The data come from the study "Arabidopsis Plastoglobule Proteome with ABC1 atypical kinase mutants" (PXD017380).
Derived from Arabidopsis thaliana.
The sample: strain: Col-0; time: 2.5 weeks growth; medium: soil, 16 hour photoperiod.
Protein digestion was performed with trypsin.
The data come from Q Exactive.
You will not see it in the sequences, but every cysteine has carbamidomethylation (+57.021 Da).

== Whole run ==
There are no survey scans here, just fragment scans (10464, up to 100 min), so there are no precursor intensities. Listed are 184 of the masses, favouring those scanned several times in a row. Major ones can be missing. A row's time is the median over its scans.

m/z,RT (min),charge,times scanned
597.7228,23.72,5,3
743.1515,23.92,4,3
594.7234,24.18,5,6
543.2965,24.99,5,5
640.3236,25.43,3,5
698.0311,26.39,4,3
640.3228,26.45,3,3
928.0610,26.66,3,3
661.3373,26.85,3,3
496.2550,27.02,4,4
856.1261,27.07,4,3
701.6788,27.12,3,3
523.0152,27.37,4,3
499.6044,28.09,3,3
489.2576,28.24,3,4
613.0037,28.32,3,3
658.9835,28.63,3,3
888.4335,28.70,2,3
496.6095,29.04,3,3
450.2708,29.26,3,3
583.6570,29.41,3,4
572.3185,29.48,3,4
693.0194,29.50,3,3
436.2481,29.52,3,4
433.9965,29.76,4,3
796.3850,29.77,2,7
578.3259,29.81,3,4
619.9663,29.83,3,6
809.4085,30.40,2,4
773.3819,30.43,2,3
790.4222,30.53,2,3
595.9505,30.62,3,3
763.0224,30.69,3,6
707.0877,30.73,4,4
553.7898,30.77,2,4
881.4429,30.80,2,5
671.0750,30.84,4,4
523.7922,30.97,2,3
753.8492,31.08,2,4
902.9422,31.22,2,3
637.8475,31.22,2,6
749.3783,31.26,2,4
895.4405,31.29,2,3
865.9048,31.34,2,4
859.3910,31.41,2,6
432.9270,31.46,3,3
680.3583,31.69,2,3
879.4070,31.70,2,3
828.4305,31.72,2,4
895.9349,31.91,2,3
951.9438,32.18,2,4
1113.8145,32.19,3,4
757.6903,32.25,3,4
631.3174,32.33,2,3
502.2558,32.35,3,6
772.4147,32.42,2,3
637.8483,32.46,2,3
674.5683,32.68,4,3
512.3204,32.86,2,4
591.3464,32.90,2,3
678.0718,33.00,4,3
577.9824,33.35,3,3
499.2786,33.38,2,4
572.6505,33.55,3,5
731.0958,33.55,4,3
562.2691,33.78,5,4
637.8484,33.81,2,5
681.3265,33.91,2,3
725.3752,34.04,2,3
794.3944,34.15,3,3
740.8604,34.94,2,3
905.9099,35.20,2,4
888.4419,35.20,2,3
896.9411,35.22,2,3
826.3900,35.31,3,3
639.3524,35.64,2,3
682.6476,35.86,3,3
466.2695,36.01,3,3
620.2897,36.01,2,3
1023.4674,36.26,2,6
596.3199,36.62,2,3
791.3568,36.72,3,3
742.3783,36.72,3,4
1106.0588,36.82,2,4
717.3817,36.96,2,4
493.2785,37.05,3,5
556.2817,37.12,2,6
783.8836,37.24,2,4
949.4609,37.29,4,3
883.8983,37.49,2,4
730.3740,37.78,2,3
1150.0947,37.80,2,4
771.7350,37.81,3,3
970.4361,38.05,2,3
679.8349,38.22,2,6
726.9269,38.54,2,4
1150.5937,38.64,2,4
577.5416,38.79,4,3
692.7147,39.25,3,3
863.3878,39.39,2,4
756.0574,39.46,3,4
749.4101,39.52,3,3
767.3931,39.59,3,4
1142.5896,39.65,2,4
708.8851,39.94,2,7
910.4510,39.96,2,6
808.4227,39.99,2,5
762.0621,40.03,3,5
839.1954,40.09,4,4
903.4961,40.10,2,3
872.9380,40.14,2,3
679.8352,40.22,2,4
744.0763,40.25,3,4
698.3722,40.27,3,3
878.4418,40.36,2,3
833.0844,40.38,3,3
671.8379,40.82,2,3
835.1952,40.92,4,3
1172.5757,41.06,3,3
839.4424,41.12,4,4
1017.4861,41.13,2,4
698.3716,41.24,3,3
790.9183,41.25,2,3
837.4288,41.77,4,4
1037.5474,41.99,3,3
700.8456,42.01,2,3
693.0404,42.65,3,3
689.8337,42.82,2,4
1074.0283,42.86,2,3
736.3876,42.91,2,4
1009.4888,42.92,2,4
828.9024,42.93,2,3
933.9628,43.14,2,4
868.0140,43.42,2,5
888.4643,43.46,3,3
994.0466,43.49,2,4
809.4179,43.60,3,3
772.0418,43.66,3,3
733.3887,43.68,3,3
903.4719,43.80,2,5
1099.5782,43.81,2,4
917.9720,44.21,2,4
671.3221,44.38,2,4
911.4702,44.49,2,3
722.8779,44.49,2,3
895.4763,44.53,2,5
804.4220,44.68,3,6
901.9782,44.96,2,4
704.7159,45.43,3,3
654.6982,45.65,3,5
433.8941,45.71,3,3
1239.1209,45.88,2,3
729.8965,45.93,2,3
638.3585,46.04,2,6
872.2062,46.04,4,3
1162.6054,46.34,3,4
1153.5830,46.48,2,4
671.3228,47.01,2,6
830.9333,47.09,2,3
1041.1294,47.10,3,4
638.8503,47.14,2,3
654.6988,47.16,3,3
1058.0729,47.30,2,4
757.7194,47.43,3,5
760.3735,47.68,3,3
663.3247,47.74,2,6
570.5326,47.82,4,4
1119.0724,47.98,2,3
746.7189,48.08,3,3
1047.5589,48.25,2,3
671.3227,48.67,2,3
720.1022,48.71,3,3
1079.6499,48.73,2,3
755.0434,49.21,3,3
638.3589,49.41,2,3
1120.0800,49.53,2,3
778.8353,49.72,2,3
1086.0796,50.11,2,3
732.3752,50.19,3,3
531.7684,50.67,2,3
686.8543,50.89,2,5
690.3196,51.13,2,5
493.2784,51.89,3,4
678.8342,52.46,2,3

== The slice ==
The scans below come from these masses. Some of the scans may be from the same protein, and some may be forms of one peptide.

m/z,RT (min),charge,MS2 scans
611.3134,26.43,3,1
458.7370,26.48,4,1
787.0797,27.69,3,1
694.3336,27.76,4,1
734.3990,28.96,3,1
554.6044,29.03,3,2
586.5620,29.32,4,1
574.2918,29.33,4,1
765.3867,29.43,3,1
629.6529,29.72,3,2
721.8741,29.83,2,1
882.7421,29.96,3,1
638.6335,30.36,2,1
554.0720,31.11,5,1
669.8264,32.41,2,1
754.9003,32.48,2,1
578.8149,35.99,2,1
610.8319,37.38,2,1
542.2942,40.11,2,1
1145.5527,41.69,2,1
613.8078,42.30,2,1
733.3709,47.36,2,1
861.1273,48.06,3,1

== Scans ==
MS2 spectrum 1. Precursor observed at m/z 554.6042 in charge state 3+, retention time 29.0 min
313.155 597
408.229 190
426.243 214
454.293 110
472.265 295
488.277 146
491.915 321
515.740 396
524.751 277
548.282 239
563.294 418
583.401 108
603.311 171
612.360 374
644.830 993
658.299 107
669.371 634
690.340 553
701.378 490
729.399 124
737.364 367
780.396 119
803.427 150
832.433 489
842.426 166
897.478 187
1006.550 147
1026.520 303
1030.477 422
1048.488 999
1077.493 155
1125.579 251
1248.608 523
Peak assignments: none
Likeliest peptide: no confident match

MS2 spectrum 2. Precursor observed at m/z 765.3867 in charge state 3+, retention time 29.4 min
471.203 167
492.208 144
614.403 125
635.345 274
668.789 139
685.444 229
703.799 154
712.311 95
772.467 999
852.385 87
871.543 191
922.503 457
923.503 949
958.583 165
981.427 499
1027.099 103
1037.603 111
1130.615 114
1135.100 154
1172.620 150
Peak assignments: [(614.403, "y5"), (685.444, "y6 +A"), (772.467, "y7 +S"), (871.543, "y8 +V"), (958.583, "y9 +S"), (852.385, "b8"), (981.427, "b9 +E"), (668.789, "b13++"), (712.311, "b14++ +S"), (703.799, "b14-NH3++")]
Likeliest peptide: VKEDHDGAEPSGNSVSAINLVR (90%)

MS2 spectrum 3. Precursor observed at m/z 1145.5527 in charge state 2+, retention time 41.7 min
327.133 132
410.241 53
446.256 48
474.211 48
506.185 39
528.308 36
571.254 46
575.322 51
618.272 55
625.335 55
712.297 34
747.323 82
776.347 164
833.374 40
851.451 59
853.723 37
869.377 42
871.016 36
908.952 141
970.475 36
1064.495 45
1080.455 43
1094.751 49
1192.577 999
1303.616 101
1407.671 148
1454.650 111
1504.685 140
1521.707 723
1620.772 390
Peak assignments: [(446.256, "y4"), (851.451, "y7 +YIE"), (1192.577, "y10 +PED"), (1407.671, "y12 +SQ"), (1521.707, "y13 +N"), (1620.772, "y14 +V"), (908.952, "y16++ +PV"), (327.133, "b2 +YY"), (474.211, "b3 +F"), (571.254, "b4 +P"), (970.475, "b8"), (1303.616, "y11-NH3"), (1504.685, "y13-NH3"), (410.241, "int PVVN"), (625.335, "int PVVNSQ"), (747.323, "int PEDYIE")]
Likeliest peptide: YYFPVVNSQPEDYIEVAEK (99%)

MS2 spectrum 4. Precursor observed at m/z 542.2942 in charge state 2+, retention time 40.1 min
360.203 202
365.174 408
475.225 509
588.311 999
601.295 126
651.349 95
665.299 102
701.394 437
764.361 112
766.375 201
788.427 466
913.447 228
Peak assignments: [(360.203, "y3 +NAR"), (475.225, "y4 +D"), (588.311, "y5 +I"), (701.394, "y6 +L"), (788.427, "y7 +S")]
Likeliest peptide: [-17.0265]-QALSLIDNAR (99%)

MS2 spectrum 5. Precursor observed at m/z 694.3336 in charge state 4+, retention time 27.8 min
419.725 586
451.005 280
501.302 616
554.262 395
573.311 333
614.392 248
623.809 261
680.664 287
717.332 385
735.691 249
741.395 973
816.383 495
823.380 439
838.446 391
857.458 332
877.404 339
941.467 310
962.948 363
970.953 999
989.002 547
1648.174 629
Peak assignments: [(501.302, "y4"), (614.392, "y5 +L"), (857.458, "y7 +NE"), (623.809, "y10++ +QNM[+15.9949]"), (970.953, "y16++"), (680.664, "y17+++ +V"), (554.262, "b6-H2O"), (717.332, "b7-H2O"), (816.383, "b8-H2O"), (877.404, "b16-NH3++")]
Likeliest peptide: QSLDGAYVVNNHETQNM[+15.9949]NELPEKK (90%)

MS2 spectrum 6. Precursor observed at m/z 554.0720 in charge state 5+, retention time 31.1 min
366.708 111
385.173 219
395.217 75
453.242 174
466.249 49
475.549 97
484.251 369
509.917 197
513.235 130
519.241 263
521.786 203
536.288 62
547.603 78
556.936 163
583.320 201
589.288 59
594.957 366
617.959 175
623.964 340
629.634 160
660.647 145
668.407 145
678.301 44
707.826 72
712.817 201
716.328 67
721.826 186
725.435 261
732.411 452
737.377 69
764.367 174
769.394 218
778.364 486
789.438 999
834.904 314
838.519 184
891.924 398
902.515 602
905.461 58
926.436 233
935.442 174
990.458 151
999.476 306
Peak assignments: none
Likeliest peptide: no confident match

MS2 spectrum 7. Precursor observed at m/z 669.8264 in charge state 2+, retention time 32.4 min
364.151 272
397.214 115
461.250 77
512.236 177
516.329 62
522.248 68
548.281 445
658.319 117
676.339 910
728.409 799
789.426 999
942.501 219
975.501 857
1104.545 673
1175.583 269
Peak assignments: [(461.250, "y4"), (548.281, "y5 +S"), (676.339, "y6 +Q"), (789.426, "y7 +L"), (975.501, "y8 +W"), (1104.545, "y9 +E"), (1175.583, "y10 +A"), (364.151, "b3 +YAE")]
Likeliest peptide: YAEWLQSNTAR (99%)

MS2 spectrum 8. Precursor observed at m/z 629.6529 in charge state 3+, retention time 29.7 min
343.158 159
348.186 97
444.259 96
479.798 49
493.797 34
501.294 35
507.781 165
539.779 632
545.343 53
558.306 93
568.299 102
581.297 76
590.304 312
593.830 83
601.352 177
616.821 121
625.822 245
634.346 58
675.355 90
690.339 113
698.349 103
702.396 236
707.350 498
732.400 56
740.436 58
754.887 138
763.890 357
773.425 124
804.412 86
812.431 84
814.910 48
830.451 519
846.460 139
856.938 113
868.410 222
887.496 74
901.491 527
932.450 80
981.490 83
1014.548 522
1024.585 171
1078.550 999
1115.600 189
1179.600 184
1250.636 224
Peak assignments: [(634.346, "y5"), (868.410, "y7 +SM[+15.9949]"), (981.490, "y8 +L"), (1078.550, "y9 +P"), (539.779, "y9++"), (1179.600, "y10 +T"), (590.304, "y10++"), (1250.636, "y11 +A"), (625.822, "y11++"), (707.350, "y12++ +Y"), (763.890, "y13++ +L"), (856.938, "y15++ +SV"), (804.412, "y7-CH4SO"), (1014.548, "y9-CH4SO"), (507.781, "y9-CH4SO++"), (1115.600, "y10-CH4SO"), (558.306, "y10-CH4SO++"), (581.297, "y10-H2O++"), (616.821, "y11-H2O++"), (675.355, "y12-CH4SO++"), (698.349, "y12-H2O++"), (754.887, "y13-H2O++"), (343.158, "b4-H2O"), (690.339, "b7-H2O")]
Likeliest peptide: SSSVLYATPLSM[+15.9949]KEETK (99%)
Likely also present: KKDPGTIFVAGATGQAGIR/3 at m/z 629.69, with y7 702.396, b7 740.436, y8 773.425, y9 830.451, y10 901.491

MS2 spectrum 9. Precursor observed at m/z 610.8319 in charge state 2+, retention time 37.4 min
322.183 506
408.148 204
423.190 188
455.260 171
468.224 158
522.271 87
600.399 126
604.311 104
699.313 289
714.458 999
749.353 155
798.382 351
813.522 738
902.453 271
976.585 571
Peak assignments: [(600.399, "y5"), (714.458, "y6 +N"), (813.522, "y7 +V"), (976.585, "y8 +Y"), (408.148, "b3 +DEY"), (455.260, "int NNLL")]
Likeliest peptide: DEYVNNLLLK (90%)

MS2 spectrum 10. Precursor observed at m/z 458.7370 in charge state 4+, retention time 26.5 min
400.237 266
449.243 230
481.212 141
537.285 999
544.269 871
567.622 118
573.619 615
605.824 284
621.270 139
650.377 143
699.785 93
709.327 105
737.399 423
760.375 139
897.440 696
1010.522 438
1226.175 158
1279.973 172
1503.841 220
Peak assignments: [(400.237, "y3 +QPR"), (537.285, "y4 +H"), (650.377, "y5 +I"), (737.399, "y6 +S"), (897.440, "y7 +C"), (1010.522, "y8 +I"), (605.824, "y10++ +TV"), (760.375, "y13++ +DGH"), (573.619, "y15+++ +AQ")]
Likeliest peptide: LAQDGHTVICSIHQPR (99%)

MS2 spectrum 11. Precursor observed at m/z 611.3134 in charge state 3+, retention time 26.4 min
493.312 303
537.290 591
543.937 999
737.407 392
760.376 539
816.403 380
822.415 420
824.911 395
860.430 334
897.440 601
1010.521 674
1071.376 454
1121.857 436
Same neutral mass as scan 10, in a different charge state and at about the same time. The peaks in common include scan 10's y4, y6, y7, y8 and y13++.
Peak assignments: [(537.290, "y4"), (737.407, "y6 +SI"), (897.440, "y7 +C"), (1010.521, "y8 +I"), (760.376, "y13++"), (822.415, "b8")]
Likeliest peptide: LAQDGHTVICSIHQPR (90%)

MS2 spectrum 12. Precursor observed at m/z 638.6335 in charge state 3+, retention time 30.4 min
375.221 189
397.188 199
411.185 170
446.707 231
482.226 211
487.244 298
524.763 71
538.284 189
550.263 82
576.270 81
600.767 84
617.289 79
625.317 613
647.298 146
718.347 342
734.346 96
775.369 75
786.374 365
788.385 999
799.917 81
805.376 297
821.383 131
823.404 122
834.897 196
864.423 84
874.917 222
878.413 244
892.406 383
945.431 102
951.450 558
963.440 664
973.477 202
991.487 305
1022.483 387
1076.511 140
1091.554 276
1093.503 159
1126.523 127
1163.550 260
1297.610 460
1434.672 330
Peak assignments: [(375.221, "y3 +VEK"), (538.284, "y4 +Y"), (625.317, "y5 +S"), (788.385, "y6 +Y"), (951.450, "y7 +Y"), (1022.483, "y8 +A"), (1093.503, "y9 +A"), (1297.610, "y11 +GF"), (1434.672, "y12 +H"), (786.374, "y13++ +H"), (834.897, "y14++ +P"), (878.413, "y15++ +S"), (617.289, "b6"), (821.383, "b8 +GF"), (411.185, "b8++"), (892.406, "b9 +A"), (446.707, "b9++"), (963.440, "b10 +A"), (482.226, "b10++"), (1126.523, "b11 +Y"), (1076.511, "y9-NH3"), (945.431, "b10-H2O"), (576.270, "int PHHGF")]
Likeliest peptide: SASPHHGFAAYYSYVEK (99%)

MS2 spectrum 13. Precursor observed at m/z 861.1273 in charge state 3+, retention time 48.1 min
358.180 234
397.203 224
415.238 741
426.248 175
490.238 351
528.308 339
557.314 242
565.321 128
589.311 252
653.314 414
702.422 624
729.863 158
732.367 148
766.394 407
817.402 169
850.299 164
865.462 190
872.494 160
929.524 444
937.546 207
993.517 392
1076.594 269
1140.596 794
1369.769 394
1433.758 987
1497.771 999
Peak assignments: [(490.238, "y4"), (653.314, "y5 +Y"), (766.394, "y6 +L"), (865.462, "y7 +V"), (993.517, "y9 +GA"), (1140.596, "y10 +F"), (1497.771, "y13 +PLM[+15.9949]"), (528.308, "b5"), (937.546, "b10"), (426.248, "y4-CH4SO"), (589.311, "y5-CH4SO"), (929.524, "y9-CH4SO"), (1076.594, "y10-CH4SO"), (397.203, "b4-H2O"), (358.180, "int PLM[+15.9949]"), (557.314, "int PIGAAF")]
Likeliest peptide: TIAEIPIGAAFPLM[+15.9949]FGAVLYPM[+15.9949]AR (90%)

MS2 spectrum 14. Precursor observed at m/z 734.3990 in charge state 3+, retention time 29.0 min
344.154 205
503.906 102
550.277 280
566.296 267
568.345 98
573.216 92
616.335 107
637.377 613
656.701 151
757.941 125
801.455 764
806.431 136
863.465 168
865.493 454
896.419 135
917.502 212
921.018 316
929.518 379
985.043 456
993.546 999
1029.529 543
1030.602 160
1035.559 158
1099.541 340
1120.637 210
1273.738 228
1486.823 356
Peak assignments: [(568.345, "y5"), (1273.738, "y11"), (637.377, "y11++"), (757.941, "y13++ +QI"), (801.455, "y14++ +S"), (865.493, "y15++ +Q"), (929.518, "y16++ +Q"), (993.546, "y17++ +Q"), (344.154, "b3 +SQQ"), (985.043, "y17-NH3++")]
Likeliest peptide: SQQQQSQIPRPIQNPNIPK (90%)

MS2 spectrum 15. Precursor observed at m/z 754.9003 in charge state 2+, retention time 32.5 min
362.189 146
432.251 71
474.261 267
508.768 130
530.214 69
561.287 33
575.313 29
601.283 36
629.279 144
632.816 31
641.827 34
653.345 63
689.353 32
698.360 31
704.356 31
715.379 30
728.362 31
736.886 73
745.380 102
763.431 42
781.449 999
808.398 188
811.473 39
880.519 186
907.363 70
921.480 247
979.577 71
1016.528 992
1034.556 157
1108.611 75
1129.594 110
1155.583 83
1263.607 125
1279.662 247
Peak assignments: [(474.261, "y4"), (781.449, "y7 +PPI"), (880.519, "y8 +V"), (979.577, "y9 +V"), (1108.611, "y10 +E"), (530.214, "b5"), (629.279, "b6 +V"), (763.431, "y7-H2O"), (432.251, "y8-NH3++"), (601.283, "a6")]
Likeliest peptide: AEAEEVVPPIPETK (90%)

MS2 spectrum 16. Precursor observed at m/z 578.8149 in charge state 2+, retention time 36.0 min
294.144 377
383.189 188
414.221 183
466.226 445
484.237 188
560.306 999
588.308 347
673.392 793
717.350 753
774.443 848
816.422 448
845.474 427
Peak assignments: [(560.306, "y5"), (673.392, "y6 +L"), (774.443, "y7 +T"), (845.474, "y8 +A"), (383.189, "b4"), (484.237, "b5 +T"), (294.144, "b3-H2O"), (466.226, "b5-H2O")]
Likeliest peptide: [-17.0265]-QTVATLGENIK (90%)

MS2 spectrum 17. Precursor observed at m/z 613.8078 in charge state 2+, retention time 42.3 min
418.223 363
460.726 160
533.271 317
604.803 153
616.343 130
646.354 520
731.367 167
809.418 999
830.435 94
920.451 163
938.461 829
Peak assignments: none
Likeliest peptide: unassigned

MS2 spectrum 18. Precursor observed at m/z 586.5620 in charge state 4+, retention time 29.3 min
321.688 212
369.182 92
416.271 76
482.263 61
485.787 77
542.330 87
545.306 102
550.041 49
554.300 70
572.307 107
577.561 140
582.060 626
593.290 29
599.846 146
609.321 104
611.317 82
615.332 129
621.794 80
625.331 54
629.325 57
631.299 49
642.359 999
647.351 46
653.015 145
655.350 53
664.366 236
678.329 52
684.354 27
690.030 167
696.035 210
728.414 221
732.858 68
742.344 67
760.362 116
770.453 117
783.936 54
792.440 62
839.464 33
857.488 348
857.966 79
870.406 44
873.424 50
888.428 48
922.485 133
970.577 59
Peak assignments: [(545.306, "y4"), (642.359, "y5 +P"), (321.688, "y5++"), (770.453, "y6 +K"), (857.488, "y7 +S"), (970.577, "y8 +L"), (485.787, "y8++"), (542.330, "y9++ +L"), (599.846, "y10++ +D"), (664.366, "y11++ +E"), (728.414, "y12++ +K"), (792.440, "y13++ +Q"), (857.966, "y14++ +M"), (572.307, "y14+++"), (922.485, "y15++ +E"), (615.332, "y15+++"), (653.015, "y16+++ +I"), (696.035, "y17+++ +E"), (554.300, "y18++++ +K"), (629.325, "b5"), (760.362, "b6 +M"), (888.428, "b7 +Q"), (625.331, "y5-NH3"), (839.464, "y7-H2O"), (655.350, "y11-H2O++"), (783.936, "y13-NH3++"), (369.182, "b3-H2O"), (482.263, "b4-H2O"), (742.344, "b6-H2O"), (870.406, "b7-H2O"), (621.794, "b10-H2O++"), (678.329, "b11-H2O++"), (582.060, "prec-H2O++++")]
Likeliest peptide: EKEIEMQKEDLLSKPEQIR (99%)

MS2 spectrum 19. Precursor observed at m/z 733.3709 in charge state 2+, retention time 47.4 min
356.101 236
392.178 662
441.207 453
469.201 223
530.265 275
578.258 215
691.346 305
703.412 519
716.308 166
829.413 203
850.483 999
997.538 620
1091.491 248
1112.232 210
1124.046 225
Peak assignments: [(703.412, "y6"), (850.483, "y7 +F"), (997.538, "y8 +F"), (469.201, "b4"), (1091.491, "b9")]
Likeliest peptide: [-17.0265]-QEDLFFSQLTVR (90%)

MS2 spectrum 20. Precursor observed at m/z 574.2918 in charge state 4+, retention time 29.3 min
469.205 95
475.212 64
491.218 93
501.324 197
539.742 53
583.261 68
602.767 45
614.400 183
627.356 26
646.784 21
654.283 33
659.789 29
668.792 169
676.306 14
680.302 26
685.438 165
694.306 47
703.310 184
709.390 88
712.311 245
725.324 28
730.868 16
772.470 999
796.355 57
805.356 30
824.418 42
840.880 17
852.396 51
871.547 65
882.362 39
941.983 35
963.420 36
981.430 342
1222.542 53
The same neutral mass as scan 2, at another charge and at about the same time. Shared peaks include that scan's b8, b9, b13++, b14++, y5, y6, y7 and y8.
Peak assignments: [(501.324, "y4"), (614.400, "y5 +I"), (685.438, "y6 +A"), (772.470, "y7 +S"), (871.547, "y8 +V"), (852.396, "b8"), (981.430, "b9 +E"), (491.218, "b9++"), (539.742, "b10++ +P"), (583.261, "b11++ +S"), (1222.542, "b12 +G"), (668.792, "b13++ +N"), (712.311, "b14++ +S"), (475.212, "b14+++"), (805.356, "b16++ +VS"), (840.880, "b17++ +A"), (963.420, "b9-H2O"), (602.767, "b12-H2O++"), (659.789, "b13-H2O++"), (703.310, "b14-H2O++"), (796.355, "b16-H2O++")]
Likeliest peptide: VKEDHDGAEPSGNSVSAINLVR (99%)

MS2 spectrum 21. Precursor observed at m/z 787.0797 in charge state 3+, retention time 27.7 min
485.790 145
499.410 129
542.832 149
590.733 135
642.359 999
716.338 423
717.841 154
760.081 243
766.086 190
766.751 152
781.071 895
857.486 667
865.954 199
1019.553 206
Against scan 18, the neutral mass is about 16.00 Da heavier. Shared peaks include that scan's y5, y7 and y8++. Shifted by that mass, divided by the ion's charge: scan 18's y14++ to 865.954.
Peak assignments: [(642.359, "y5"), (857.486, "y7 +SK"), (485.790, "y8++ +L"), (865.954, "y14++"), (781.071, "prec-H2O+++")]
Likeliest peptide: EKEIEM[+15.9949]QKEDLLSKPEQIR (60%)

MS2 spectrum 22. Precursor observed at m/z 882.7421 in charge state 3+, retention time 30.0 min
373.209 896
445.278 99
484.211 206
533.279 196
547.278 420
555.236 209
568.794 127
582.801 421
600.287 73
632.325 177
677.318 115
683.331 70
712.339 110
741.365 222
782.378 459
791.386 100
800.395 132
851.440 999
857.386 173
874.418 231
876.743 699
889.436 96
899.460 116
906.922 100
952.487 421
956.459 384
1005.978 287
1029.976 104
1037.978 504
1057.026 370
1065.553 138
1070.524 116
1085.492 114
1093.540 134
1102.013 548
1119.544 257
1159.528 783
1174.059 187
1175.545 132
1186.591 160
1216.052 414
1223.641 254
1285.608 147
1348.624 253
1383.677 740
Peak assignments: [(373.209, "y3 +PEK"), (1348.624, "y11"), (857.386, "y14++ +NNH"), (906.922, "y15++ +V"), (956.459, "y16++ +V"), (1037.978, "y17++ +Y"), (1102.013, "y19++ +GA"), (1159.528, "y20++ +D"), (1216.052, "y21++ +L"), (712.339, "y6-NH3"), (484.211, "b5-NH3"), (555.236, "b6-NH3"), (876.743, "prec-H2O+++")]
Likeliest peptide: QSLDGAYVVNNHETQNM[+15.9949]NELPEK (90%)

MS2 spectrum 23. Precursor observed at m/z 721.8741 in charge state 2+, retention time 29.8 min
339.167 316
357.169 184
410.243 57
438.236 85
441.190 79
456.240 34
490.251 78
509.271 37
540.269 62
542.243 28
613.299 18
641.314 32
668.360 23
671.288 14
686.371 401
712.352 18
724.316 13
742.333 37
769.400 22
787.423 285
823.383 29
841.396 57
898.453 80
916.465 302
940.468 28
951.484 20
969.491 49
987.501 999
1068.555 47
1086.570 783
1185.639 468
Peak assignments: [(490.251, "y4"), (686.371, "y6 +PV"), (787.423, "y7 +T"), (916.465, "y8 +E"), (987.501, "y9 +A"), (1086.570, "y10 +V"), (1185.639, "y11 +V"), (668.360, "y6-H2O"), (898.453, "y8-H2O"), (969.491, "y9-H2O"), (1068.555, "y10-H2O"), (339.167, "b3-H2O"), (438.236, "b4-H2O"), (509.271, "b5-H2O"), (540.269, "int PVDEV")]
Likeliest peptide: EQVVAETPVDEVK (99%)

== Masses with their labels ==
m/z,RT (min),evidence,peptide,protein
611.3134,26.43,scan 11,LAQDGHTVICSIHQPR,ABCG7
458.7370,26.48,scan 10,LAQDGHTVICSIHQPR,ABCG7
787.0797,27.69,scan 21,EKEIEM[+15.9949]QKEDLLSKPEQIR (uncertain),"PETs, if the peptide is right"
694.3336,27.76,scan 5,QSLDGAYVVNNHETQNM[+15.9949]NELPEKK,FZL
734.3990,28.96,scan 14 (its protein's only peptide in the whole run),SQQQQSQIPRPIQNPNIPK,EMB1796 (rests on one peptide)
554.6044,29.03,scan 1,no label,-
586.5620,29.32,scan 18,EKEIEMQKEDLLSKPEQIR,PETs
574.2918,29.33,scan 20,VKEDHDGAEPSGNSVSAINLVR,hypothetical protein (A0A7G2EZS6)
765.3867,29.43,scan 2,VKEDHDGAEPSGNSVSAINLVR,hypothetical protein (A0A7G2EZS6)
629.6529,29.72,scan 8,SSSVLYATPLSM[+15.9949]KEETK,ABCG7
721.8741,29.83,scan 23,EQVVAETPVDEVK,PETs
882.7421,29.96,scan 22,QSLDGAYVVNNHETQNM[+15.9949]NELPEK,FZL
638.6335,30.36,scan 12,SASPHHGFAAYYSYVEK,CHLH
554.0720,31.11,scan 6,no label,-
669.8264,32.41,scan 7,YAEWLQSNTAR,FZL
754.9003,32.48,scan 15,AEAEEVVPPIPETK,PETs
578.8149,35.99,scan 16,[-17.0265]-QTVATLGENIK,PETs
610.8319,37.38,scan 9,DEYVNNLLLK,ABCG7
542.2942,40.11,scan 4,[-17.0265]-QALSLIDNAR,FZL
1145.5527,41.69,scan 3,YYFPVVNSQPEDYIEVAEK,hypothetical protein (A0A7G2EZS6)
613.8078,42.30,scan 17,no label,-
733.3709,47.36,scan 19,[-17.0265]-QEDLFFSQLTVR,ABCG7
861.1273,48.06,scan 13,TIAEIPIGAAFPLM[+15.9949]FGAVLYPM[+15.9949]AR,ABCG7

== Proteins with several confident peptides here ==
- Scans 2, 3 and 20: 2 peptides of hypothetical protein (AT9943_LOCUS14718, A0A7G2EZS6). These scans cover residues 627-645 and 736-757 of its 898 residues.
- Scans 4, 5, 7 and 22: 4 peptides of Probable transmembrane GTPase FZO-like, chloroplastic (FZL, Q1KPV0). These scans cover residues 273-296, 637-646 and 703-713 of its 912 residues.
- Scans 8, 9, 10, 11, 13 and 19: 5 peptides of ABC transporter G family member 7 (ABCG7, Q9ZU35). These scans cover residues 156-167, 188-197, 261-276, 357-373 and 492-515 of its 725 residues.
- Scans 15, 16, 18 and 23: 4 peptides of Polyprotein of EF-Ts, chloroplastic (PETs, Q9SZD6). These scans cover residues 435-448, 481-493, 638-656 and 930-940 of its 953 residues. Scan 21 may belong here too.